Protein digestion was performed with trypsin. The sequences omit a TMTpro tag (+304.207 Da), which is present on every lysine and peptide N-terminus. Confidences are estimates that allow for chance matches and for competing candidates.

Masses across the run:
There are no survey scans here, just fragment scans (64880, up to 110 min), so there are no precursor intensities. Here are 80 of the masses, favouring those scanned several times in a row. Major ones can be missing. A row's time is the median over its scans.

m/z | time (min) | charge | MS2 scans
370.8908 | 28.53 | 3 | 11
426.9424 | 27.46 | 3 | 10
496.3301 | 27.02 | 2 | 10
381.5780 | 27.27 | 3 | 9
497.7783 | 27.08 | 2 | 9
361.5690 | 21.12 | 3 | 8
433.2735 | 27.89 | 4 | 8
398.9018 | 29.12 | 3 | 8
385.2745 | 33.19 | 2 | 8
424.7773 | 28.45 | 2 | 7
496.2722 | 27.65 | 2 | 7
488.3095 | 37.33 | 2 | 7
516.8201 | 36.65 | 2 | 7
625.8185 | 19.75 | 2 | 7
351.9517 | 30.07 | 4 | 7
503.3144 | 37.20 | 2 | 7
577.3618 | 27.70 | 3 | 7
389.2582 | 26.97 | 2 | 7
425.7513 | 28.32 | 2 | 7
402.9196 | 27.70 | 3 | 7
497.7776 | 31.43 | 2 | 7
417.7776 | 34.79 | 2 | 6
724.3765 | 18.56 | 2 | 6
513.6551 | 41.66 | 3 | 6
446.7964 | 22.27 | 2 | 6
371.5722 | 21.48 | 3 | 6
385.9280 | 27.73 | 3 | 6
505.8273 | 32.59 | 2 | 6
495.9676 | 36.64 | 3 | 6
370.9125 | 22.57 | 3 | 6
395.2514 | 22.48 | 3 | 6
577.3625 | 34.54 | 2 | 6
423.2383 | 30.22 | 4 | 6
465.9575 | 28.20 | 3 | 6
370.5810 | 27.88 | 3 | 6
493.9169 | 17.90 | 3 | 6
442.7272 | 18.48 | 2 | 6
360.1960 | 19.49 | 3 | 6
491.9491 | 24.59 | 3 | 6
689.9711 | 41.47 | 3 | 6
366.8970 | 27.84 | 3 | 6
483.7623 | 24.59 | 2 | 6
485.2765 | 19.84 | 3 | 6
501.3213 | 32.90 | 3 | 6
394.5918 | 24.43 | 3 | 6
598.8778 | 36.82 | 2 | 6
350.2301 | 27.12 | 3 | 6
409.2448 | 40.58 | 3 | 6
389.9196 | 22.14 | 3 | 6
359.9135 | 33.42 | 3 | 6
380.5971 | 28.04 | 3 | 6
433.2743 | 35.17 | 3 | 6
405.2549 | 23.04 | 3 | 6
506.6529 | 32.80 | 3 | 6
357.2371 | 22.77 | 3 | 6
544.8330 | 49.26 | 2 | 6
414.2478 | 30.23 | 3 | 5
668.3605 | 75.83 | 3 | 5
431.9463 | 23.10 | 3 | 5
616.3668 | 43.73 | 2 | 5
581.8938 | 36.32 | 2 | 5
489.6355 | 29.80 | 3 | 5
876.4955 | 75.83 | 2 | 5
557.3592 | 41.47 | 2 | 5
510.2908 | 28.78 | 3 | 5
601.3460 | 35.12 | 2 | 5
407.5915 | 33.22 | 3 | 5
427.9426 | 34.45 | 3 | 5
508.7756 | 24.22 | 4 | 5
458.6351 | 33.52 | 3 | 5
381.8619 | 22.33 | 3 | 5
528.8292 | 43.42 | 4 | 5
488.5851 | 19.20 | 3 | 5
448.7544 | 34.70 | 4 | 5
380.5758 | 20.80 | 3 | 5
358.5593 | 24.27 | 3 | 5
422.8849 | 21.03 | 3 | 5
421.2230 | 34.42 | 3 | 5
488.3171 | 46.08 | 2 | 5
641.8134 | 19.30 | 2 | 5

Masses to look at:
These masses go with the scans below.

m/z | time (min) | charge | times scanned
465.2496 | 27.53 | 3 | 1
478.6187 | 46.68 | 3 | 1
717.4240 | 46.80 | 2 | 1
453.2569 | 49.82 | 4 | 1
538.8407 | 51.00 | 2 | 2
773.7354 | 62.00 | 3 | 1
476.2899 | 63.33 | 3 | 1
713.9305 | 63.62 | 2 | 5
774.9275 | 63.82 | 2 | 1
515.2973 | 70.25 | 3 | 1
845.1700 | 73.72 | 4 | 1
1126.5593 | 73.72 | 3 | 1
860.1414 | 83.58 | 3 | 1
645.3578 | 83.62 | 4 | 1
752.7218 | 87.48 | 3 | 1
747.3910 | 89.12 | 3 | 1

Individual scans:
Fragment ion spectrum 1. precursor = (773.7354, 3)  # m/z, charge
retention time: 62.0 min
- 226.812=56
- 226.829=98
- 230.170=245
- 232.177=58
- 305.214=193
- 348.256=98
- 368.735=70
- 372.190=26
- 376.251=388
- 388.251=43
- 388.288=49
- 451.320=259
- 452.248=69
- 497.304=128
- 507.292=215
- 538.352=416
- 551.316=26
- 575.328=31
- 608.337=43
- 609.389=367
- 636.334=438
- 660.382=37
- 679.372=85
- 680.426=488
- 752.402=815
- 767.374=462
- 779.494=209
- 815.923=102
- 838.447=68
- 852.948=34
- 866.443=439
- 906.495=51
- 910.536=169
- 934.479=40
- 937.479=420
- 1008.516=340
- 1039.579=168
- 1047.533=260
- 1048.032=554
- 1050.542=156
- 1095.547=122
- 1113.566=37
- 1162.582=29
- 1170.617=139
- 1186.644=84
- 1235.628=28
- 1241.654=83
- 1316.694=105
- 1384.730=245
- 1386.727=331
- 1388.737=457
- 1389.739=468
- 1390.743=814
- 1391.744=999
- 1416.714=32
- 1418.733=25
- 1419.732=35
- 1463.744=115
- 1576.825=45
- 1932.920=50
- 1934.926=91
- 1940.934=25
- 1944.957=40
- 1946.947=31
Assigned peaks: 368.735 y_3++ +KER, 1039.579 y_6 +TSD, 1186.644 y_7 +F, 1463.744 y_9 +NY, 1576.825 y_10 +I, 852.948 y_11++ +Q, 934.479 y_12++ +Y, 452.248 b_1 +M[Oxidation], 1008.516 b_11++, 551.316 b_2-CH4SO, 679.372 b_3-CH4SO, 838.447 b_4-H2O, 906.495 b_5-CH4SO, 752.402 precursor-CH4SO+++, 305.214 whole tag
Plausible peptides:
* M[Oxidation]YQINYFTSDKER (confidence 0.90)
Likely also present: AMEMVAASK/2 at m/z 773.43, with 451.320 y_1, 507.292 b_2, 538.352 y_2, 609.389 y_3, 636.334 b_3, 680.426 y_4, 767.374 b_4, 779.494 y_5, 866.443 b_5, 910.536 y_6, 937.479 b_6, 1095.547 b_8, 1170.617 y_8

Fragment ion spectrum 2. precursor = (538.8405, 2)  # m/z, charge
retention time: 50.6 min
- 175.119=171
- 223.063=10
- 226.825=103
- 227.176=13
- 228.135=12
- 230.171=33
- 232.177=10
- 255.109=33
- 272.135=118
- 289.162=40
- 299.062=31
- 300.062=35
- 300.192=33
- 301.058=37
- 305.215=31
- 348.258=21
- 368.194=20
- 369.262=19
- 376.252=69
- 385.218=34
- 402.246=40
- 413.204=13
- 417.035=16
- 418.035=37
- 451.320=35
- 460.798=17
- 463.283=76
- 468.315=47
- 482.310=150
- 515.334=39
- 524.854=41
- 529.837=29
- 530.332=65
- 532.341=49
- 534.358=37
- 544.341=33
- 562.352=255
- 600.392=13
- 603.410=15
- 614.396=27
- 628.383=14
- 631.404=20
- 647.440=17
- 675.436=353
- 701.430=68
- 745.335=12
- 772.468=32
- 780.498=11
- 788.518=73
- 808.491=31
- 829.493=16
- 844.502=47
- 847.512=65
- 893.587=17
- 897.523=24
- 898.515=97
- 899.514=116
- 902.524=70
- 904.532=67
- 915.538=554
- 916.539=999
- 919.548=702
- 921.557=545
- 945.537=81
Assigned peaks: 175.119 y_1 +R, 289.162 y_2 +N, 402.246 y_3 +L, 515.334 y_4 +I, 614.396 y_5 +V, 701.430 y_6 +S, 376.252 b_1 +A, 463.283 b_2 +S, 562.352 b_3 +V, 675.436 b_4 +I, 788.518 b_5 +L, 272.135 y_2-NH3, 385.218 y_3-NH3, 544.341 b_3-H2O, 348.258 a_1, 534.358 a_3, 647.440 a_4, 529.837 precursor-H2O++, 530.332 precursor-NH3++, 300.192 int SVI, 305.215 whole tag
Plausible peptides:
* ASVILNR (confidence 0.90)
* ASVLINR (confidence 0.10)
Mass alone cannot separate the I and L versions.

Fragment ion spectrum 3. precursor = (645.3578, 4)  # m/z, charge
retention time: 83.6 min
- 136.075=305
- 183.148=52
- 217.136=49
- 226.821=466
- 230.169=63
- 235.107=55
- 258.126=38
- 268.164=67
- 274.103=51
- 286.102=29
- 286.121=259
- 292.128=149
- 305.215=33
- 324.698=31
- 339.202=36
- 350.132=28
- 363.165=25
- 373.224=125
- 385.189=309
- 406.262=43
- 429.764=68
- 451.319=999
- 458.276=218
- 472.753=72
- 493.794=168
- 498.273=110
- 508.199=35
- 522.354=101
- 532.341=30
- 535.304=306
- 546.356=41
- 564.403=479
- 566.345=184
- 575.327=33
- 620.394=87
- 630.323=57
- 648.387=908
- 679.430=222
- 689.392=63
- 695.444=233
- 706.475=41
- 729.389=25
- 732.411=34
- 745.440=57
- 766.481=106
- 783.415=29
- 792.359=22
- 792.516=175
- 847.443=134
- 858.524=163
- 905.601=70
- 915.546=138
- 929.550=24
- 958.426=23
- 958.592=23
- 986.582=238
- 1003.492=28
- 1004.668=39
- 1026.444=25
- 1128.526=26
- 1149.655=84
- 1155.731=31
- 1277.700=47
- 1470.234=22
Assigned peaks: 451.319 y_1 +K, 564.403 y_2 +I, 695.444 y_3 +M, 766.481 y_4 +A, 929.550 y_5 +Y, 406.262 b_1 +T, 535.304 b_2 +E, 648.387 b_3 +L, 745.440 b_4 +P, 858.524 b_5 +I, 915.546 b_6 +G, 986.582 b_7 +A, 1149.655 b_8 +Y, 1277.700 b_9 +Q, 620.394 a_3, 958.592 a_7, 235.107 int AY, 268.164 int PIG, 274.103 int SGE, 292.128 int YQ, 339.202 int PIGA, 350.132 int GEY, 363.165 int AYQ, 630.323 int PIGAYQ, 136.075 immonium Y, 305.215 whole tag
Plausible peptides:
* TELPIGAYQVSGEYAMIK (confidence 0.65)
* TELPLGAYQVSGEYAMIK (confidence 0.35)
Mass alone cannot separate the I and L versions.

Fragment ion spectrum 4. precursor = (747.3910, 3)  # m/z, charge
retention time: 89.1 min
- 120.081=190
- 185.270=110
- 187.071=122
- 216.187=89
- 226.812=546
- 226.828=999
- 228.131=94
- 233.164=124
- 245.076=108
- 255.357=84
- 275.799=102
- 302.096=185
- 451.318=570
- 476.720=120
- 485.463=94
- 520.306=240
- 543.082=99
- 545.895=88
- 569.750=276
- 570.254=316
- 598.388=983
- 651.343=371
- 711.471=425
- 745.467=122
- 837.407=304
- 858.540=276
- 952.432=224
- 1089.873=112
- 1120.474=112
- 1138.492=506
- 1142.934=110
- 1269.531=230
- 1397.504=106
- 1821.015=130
Assigned peaks: 451.318 y_1 +K, 598.388 y_2 +F, 711.471 y_3 +I, 858.540 y_4 +F, 520.306 b_2 +SQ, 651.343 b_3 +M, 837.407 b_5 +GE, 952.432 b_6 +D, 1138.492 b_8 +EG, 1269.531 b_9 +M, 1120.474 b_8-H2O, 187.071 int GE, 245.076 int ED, 302.096 int GED, 120.081 immonium F
Plausible peptides:
* SQMGEDEGMLFIFK (confidence 0.99)

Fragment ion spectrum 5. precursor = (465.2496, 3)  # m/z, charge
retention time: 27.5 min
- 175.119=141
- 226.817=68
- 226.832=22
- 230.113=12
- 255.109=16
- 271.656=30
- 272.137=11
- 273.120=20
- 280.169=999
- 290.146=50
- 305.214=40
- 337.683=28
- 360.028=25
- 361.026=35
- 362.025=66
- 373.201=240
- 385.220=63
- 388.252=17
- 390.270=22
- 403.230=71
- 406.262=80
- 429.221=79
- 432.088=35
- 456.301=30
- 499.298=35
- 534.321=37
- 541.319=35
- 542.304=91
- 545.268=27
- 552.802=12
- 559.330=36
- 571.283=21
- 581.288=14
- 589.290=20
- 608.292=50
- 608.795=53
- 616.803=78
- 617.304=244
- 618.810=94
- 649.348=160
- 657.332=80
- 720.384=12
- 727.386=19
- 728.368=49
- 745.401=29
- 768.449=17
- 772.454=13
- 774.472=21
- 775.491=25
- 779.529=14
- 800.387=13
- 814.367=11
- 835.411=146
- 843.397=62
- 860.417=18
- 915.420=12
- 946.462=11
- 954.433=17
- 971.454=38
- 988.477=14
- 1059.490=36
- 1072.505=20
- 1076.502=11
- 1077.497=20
Assigned peaks: 175.119 y_1 +R, 290.146 y_2 +D, 559.330 y_4 +IR, 280.169 y_4++, 337.683 y_5++ +D, 745.401 y_6 +A, 373.201 y_6++, 860.417 y_7 +D, 988.477 y_8 +Q, 406.262 b_1 +T, 534.321 b_2 +Q, 649.348 b_3 +D, 720.384 b_4 +A, 835.411 b_5 +D, 552.802 b_7++ +IR, 272.137 y_2-H2O, 273.120 y_2-NH3, 429.221 y_3-NH3, 541.319 y_4-H2O, 542.304 y_4-NH3, 271.656 y_4-NH3++, 657.332 y_5-NH3, 727.386 y_6-H2O, 728.368 y_6-NH3, 843.397 y_7-NH3, 971.454 y_8-NH3, 385.220 int DIR, 305.214 whole tag
Plausible peptides:
* TQDADIRDR (confidence 0.99)

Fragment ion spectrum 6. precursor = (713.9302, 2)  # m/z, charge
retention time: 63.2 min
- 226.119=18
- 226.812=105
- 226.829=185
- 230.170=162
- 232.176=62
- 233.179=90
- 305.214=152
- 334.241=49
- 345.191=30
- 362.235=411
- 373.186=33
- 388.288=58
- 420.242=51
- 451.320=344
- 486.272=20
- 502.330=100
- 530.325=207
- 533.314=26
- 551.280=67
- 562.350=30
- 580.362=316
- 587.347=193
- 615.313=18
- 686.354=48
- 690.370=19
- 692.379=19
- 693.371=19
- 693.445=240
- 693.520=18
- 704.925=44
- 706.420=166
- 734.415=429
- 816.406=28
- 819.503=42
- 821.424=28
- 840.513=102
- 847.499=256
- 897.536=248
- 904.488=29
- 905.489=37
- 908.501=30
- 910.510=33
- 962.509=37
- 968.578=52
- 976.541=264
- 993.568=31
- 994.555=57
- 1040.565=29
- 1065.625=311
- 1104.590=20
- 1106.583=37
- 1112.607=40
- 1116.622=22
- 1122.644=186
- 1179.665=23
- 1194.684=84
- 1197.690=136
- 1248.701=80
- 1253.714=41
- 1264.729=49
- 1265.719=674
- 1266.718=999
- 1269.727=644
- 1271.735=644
Assigned peaks: 451.320 y_1 +K, 580.362 y_2 +E, 693.445 y_3 +I, 840.513 y_4 +F, 897.536 y_5 +G, 968.578 y_6 +A, 1065.625 y_7 +P, 533.314 y_7++, 362.235 b_1 +G, 530.325 b_3 +PA, 587.347 b_4 +G, 734.415 b_5 +F, 847.499 b_6 +I, 976.541 b_7 +E, 562.350 y_2-H2O, 334.241 a_1, 502.330 a_3, 706.420 a_5, 819.503 a_6, 704.925 precursor-H2O++, 226.119 int PAG, 373.186 int PAGF, 486.272 int PAGFI, 615.313 int PAGFIE, 305.214 whole tag
Plausible peptides:
* GPAGFIEK (confidence 0.99)

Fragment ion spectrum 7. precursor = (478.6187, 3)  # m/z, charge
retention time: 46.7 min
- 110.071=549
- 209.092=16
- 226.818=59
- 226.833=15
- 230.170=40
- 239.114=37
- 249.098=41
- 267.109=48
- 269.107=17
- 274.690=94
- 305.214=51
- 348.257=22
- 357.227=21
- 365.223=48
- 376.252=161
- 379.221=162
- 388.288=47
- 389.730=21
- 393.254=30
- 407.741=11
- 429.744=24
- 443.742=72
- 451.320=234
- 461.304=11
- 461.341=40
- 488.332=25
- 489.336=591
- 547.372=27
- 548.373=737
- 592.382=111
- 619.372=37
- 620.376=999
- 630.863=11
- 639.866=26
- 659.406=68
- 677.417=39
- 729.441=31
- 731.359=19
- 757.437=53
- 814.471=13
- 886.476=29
Assigned peaks: 451.320 y_1 +K, 548.373 y_2 +P, 274.690 y_2++, 677.417 y_3 +E, 814.471 y_4 +H, 407.741 y_4++, 376.252 b_1 +A, 489.336 b_2 +L, 620.376 b_3 +M, 757.437 b_4 +H, 379.221 b_4++, 886.476 b_5 +E, 443.742 b_5++, 659.406 y_3-H2O, 348.257 a_1, 461.341 a_2, 592.382 a_3, 729.441 a_4, 239.114 int HE-CO, 249.098 int HE-H2O, 267.109 int HE, 269.107 int MH, 110.071 immonium H, 305.214 whole tag
Plausible peptides:
* ALMHEPK (confidence 0.99)

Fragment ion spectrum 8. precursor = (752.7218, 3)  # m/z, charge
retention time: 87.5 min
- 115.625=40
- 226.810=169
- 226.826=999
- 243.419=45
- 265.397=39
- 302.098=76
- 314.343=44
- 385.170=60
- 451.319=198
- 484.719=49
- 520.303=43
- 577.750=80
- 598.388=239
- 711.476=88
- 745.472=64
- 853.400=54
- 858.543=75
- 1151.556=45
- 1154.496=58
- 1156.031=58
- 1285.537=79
Compared with scan 4, the neutral mass is about 15.99 Da heavier. Recurring here: that scan's b_2, y_1, y_2, y_3 and y_4. Moved by the same mass: that scan's b_5 to 853.400, b_8 to 1154.496, b_9 to 1285.537.
Assigned peaks: 451.319 y_1 +K, 598.388 y_2 +F, 711.476 y_3 +I, 858.543 y_4 +F, 520.303 b_2 +SQ, 853.400 b_5 +M[Oxidation]GE, 1154.496 b_8 +DEG, 1285.537 b_9 +M, 302.098 int GED
Plausible peptides:
* SQM[Oxidation]GEDEGMLFIFK (confidence 0.99)

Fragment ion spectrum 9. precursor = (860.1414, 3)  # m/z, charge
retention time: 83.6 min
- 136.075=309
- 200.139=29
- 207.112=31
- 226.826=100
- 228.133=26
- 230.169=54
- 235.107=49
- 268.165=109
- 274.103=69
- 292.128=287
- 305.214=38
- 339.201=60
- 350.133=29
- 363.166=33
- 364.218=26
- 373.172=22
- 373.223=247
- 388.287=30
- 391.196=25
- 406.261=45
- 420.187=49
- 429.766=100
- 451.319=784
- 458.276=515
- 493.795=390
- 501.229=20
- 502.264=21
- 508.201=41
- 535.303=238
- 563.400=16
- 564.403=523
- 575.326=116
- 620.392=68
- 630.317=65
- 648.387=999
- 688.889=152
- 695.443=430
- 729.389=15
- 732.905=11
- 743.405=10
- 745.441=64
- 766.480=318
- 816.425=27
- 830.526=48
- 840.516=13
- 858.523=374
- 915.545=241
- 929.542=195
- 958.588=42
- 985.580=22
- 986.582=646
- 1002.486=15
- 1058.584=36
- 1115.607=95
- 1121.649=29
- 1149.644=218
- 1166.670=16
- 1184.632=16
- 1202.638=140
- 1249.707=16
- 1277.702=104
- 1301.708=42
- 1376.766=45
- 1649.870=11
Assigned peaks: 451.319 y_1 +K, 564.403 y_2 +I, 695.443 y_3 +M, 766.480 y_4 +A, 929.542 y_5 +Y, 1058.584 y_6 +E, 1115.607 y_7 +G, 1202.638 y_8 +S, 1301.708 y_9 +V, 406.261 b_1 +T, 535.303 b_2 +E, 648.387 b_3 +L, 745.441 b_4 +P, 858.523 b_5 +I, 915.545 b_6 +G, 986.582 b_7 +A, 1149.644 b_8 +Y, 1277.702 b_9 +Q, 1376.766 b_10 +V, 1649.870 b_13 +SGE, 1184.632 y_8-H2O, 840.516 b_5-H2O, 620.392 a_3, 830.526 a_5, 958.588 a_7, 1121.649 a_8, 1249.707 a_9, 200.139 int QV-CO, 207.112 int AY-CO, 228.133 int QV, 235.107 int AY, 268.165 int PIG, 274.103 int SGE, 292.128 int YQ, 339.201 int PIGA, 350.133 int GEY, 363.166 int AYQ, 373.172 int VSGE, 391.196 int YQV, 420.187 int GAYQ, 502.264 int PIGAY, 136.075 immonium Y, 305.214 whole tag
Plausible peptides:
* TELPIGAYQVSGEYAMIK (confidence 0.65)
* TELPLGAYQVSGEYAMIK (confidence 0.35)
Mass alone cannot separate the I and L versions.

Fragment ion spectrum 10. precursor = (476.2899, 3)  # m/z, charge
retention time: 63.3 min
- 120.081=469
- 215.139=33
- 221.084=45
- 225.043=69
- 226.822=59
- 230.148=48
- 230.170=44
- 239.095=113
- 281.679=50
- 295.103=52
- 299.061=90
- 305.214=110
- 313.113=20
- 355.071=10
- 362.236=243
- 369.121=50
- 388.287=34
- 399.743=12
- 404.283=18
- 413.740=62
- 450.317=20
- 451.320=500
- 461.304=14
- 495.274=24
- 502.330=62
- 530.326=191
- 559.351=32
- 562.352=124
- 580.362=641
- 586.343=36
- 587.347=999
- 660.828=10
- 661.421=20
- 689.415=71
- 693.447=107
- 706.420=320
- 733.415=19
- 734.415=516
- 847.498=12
Same neutral mass as scan 6, at another charge and at about the same time. Recurring here: scan 6's b_1, b_3, b_4, b_5, b_6, y_1, y_2 and y_3.
Assigned peaks: 451.320 y_1 +K, 580.362 y_2 +E, 693.447 y_3 +I, 362.236 b_1 +G, 530.326 b_3 +PA, 587.347 b_4 +G, 734.415 b_5 +F, 847.498 b_6 +I, 562.352 y_2-H2O, 281.679 y_2-H2O++, 502.330 a_3, 559.351 a_4, 706.420 a_5, 120.081 immonium F, 305.214 whole tag
Plausible peptides:
* GPAGFIEK (confidence 0.99)

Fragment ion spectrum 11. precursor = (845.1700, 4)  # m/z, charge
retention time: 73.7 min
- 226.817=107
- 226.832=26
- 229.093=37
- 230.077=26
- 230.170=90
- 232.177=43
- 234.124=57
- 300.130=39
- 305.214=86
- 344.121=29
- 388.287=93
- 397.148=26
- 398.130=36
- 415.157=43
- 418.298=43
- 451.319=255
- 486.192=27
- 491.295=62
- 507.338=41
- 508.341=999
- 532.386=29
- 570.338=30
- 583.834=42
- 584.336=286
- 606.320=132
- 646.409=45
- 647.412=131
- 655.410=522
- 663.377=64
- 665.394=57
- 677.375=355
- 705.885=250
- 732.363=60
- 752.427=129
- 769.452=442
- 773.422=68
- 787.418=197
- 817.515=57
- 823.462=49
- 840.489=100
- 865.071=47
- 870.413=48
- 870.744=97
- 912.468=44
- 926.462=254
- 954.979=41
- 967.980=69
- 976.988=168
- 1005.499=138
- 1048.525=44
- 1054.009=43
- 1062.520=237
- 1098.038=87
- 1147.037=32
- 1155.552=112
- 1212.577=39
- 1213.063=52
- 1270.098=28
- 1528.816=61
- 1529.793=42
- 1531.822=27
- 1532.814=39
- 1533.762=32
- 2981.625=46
Assigned peaks: 451.319 y_1 +K, 508.341 y_2 +G, 655.410 y_3 +F, 769.452 y_4 +N, 840.489 y_5 +A, 491.295 b_1 +W, 606.320 b_2 +D, 584.336 b_4++ +EK, 677.375 b_5++ +W, 705.885 b_6++ +G, 787.418 b_7++ +Y, 926.462 b_9++ +DY, 976.988 b_10++ +T, 1005.499 b_11++ +G, 1062.520 b_12++ +N, 1098.038 b_13++ +A, 1155.552 b_14++ +D, 1212.577 b_15++ +N, 752.427 y_4-NH3, 823.462 y_5-NH3, 967.980 b_10-H2O++, 1054.009 b_12-NH3++, 1147.037 b_14-NH3++, 229.093 int NN, 230.077 int DN, 300.130 int NNA, 344.121 int DNN, 415.157 int NADN, 305.214 whole tag
Plausible peptides:
* WDEKWGYDYTGNADNNANFGK (confidence 0.99)

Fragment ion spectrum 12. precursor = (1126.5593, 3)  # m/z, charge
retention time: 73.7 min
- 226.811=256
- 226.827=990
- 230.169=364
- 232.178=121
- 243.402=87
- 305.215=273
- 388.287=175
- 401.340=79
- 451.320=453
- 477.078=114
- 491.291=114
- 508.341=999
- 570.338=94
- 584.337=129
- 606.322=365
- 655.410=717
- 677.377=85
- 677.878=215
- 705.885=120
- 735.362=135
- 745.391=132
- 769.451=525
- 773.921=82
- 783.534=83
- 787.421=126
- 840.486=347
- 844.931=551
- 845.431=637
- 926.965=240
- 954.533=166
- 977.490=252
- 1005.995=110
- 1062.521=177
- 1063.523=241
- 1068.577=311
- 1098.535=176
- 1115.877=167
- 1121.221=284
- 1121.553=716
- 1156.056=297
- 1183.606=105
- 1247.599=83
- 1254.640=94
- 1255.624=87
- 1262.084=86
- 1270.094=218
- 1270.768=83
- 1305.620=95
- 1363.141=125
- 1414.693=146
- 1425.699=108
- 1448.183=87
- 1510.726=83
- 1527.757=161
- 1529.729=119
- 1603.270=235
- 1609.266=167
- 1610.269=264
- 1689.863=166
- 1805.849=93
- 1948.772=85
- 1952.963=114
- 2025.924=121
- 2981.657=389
The same neutral mass as scan 11, at another charge and at about the same time. Recurring here: scan 11's b_6++, b_7++, b_12++, y_1, y_2, y_3, y_4 and y_5.
Assigned peaks: 451.320 y_1 +K, 508.341 y_2 +G, 655.410 y_3 +F, 769.451 y_4 +N, 840.486 y_5 +A, 954.533 y_6 +N, 1068.577 y_7 +N, 1183.606 y_8 +D, 1254.640 y_9 +A, 1425.699 y_11 +GN, 491.291 b_1 +W, 606.322 b_2 +D, 735.362 b_3 +E, 584.337 b_4++ +K, 677.377 b_5++ +W, 705.885 b_6++ +G, 787.421 b_7++ +Y, 844.931 b_8++ +D, 1952.963 b_10 +YT, 1062.521 b_12++ +GN, 305.215 whole tag, 845.431 b_8++ isotope
Plausible peptides:
* WDEKWGYDYTGNADNNANFGK (confidence 0.99)

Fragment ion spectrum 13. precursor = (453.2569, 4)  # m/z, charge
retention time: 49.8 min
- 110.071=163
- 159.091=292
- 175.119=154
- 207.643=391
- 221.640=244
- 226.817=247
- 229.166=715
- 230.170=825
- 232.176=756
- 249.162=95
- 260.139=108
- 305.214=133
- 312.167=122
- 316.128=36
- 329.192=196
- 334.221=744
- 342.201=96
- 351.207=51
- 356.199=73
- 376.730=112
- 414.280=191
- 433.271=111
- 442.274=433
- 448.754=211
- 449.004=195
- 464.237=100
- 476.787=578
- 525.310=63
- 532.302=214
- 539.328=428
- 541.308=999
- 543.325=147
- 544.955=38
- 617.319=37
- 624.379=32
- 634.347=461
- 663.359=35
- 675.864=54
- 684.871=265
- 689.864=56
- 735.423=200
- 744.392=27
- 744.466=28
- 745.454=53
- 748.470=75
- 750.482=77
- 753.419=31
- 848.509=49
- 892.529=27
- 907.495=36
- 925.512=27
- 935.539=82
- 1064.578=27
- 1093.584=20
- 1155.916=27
Assigned peaks: 175.119 y_1 +R, 329.192 y_3 +PG, 539.328 y_5 +PL, 376.730 y_7++ +GR, 433.271 y_8++ +I, 476.787 y_9++ +S, 541.308 y_10++ +E, 634.347 y_11++ +W, 442.274 b_1 +H, 221.640 b_1++, 543.325 b_2 +T, 684.871 b_9++, 312.167 y_3-NH3, 735.423 y_7-NH3, 848.509 y_8-NH3, 935.539 y_9-NH3, 1064.578 y_10-NH3, 532.302 y_10-H2O++, 525.310 b_2-H2O, 356.199 b_3-H2O++, 464.237 b_5-H2O++, 675.864 b_9-H2O++, 414.280 a_1, 448.754 precursor-H2O++++, 316.128 int WE, 110.071 immonium H, 159.091 immonium W, 305.214 whole tag, 449.004 precursor-H2O++++ isotope
Plausible peptides:
* HTWESIGRPLPGR (confidence 0.99)

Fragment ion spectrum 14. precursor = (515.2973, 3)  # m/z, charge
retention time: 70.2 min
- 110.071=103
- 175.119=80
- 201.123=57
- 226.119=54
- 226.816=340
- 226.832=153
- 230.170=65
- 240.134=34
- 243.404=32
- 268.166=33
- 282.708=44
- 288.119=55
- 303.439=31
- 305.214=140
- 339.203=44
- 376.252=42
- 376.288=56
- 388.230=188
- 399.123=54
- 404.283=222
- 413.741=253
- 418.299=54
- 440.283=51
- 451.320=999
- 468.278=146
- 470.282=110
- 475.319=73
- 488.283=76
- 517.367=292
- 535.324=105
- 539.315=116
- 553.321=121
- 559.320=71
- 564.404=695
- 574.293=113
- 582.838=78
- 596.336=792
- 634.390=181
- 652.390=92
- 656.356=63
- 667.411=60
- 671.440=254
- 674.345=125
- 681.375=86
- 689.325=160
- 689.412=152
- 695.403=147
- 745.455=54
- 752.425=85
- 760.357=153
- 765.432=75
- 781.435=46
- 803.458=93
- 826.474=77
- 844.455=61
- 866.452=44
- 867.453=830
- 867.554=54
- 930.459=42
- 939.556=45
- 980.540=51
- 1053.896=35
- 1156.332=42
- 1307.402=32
Assigned peaks: 175.119 y_1 +R, 388.230 y_4 +VGG, 574.293 y_6 +AD, 689.325 y_7 +D, 760.357 y_8 +A, 930.459 y_10 +GL, 404.283 b_1 +V, 517.367 b_2 +I, 671.440 b_4 +PG, 376.288 a_1, 305.214 whole tag
Plausible peptides:
* VIPGLADADVGGR (confidence 0.99)
Likely also present: YAGVGDIIK/3 at m/z 515.32, with 451.320 y_1, 539.315 b_2, 564.404 y_2, 596.336 b_3, 695.403 b_4, 752.425 b_5, 867.453 b_6, 980.540 b_7

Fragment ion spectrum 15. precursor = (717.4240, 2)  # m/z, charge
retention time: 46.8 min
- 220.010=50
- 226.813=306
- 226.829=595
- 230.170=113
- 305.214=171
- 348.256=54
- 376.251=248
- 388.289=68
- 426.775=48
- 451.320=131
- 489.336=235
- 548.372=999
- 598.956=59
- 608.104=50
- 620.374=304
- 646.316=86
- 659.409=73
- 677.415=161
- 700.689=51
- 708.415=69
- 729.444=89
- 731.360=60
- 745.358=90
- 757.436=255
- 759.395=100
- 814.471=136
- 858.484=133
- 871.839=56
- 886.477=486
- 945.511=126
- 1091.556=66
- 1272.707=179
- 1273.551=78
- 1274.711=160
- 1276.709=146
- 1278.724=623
The same neutral mass as scan 7, at another charge and at about the same time. Recurring here: scan 7's b_2, b_3, b_4, b_5, y_1, y_2, y_3 and y_4.
Assigned peaks: 451.320 y_1 +K, 548.372 y_2 +P, 677.415 y_3 +E, 814.471 y_4 +H, 945.511 y_5 +M, 376.251 b_1 +A, 489.336 b_2 +L, 620.374 b_3 +M, 757.436 b_4 +H, 886.477 b_5 +E, 659.409 y_3-H2O, 348.256 a_1, 729.444 a_4, 858.484 a_5, 708.415 precursor-H2O++, 305.214 whole tag
Plausible peptides:
* ALMHEPK (confidence 0.99)

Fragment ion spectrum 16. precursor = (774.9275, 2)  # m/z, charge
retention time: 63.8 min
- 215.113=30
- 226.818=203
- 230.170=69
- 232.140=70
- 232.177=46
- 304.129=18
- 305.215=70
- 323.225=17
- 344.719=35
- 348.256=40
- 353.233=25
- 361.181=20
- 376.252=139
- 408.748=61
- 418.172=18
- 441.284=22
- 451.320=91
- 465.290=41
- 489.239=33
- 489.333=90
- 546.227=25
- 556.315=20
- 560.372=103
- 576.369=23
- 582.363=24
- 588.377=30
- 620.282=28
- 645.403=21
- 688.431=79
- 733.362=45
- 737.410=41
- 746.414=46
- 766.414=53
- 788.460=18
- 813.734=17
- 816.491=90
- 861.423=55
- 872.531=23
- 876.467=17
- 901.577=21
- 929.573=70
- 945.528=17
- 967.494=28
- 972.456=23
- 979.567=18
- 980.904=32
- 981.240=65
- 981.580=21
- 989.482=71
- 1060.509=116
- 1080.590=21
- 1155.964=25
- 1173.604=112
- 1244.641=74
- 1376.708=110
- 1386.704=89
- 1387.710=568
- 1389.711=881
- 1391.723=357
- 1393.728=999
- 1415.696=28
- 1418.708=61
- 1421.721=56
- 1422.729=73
Assigned peaks: 232.140 y_2 +RG, 361.181 y_3 +E, 489.239 y_4 +Q, 620.282 y_5 +M, 733.362 y_6 +L, 861.423 y_7 +Q, 989.482 y_8 +Q, 1060.509 y_9 +A, 1173.604 y_10 +L, 376.252 b_1 +A, 489.333 b_2 +L, 560.372 b_3 +A, 688.431 b_4 +Q, 816.491 b_5 +Q, 929.573 b_6 +L, 737.410 b_10++, 215.113 y_2-NH3, 972.456 y_8-NH3, 348.256 a_1, 901.577 a_6, 766.414 precursor-NH3++, 305.215 whole tag
Plausible peptides:
* ALAQQLMQERG (confidence 0.99)

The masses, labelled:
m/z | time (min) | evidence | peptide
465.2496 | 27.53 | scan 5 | TQDADIRDR
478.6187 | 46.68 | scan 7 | ALMHEPK
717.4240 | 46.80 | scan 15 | ALMHEPK
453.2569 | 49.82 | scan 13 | HTWESIGRPLPGR
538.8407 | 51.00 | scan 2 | ASVILNR
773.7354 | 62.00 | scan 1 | M[Oxidation]YQINYFTSDKER
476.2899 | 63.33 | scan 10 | GPAGFIEK
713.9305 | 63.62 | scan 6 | GPAGFIEK
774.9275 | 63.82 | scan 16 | ALAQQLMQERG
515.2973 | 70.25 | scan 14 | VIPGLADADVGGR
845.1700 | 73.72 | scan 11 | WDEKWGYDYTGNADNNANFGK
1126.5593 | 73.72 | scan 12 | WDEKWGYDYTGNADNNANFGK
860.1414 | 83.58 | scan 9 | TELPIGAYQVSGEYAMIK (I or L uncertain)
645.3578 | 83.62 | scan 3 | TELPIGAYQVSGEYAMIK (I or L uncertain)
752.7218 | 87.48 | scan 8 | SQM[Oxidation]GEDEGMLFIFK
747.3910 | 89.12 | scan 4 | SQMGEDEGMLFIFK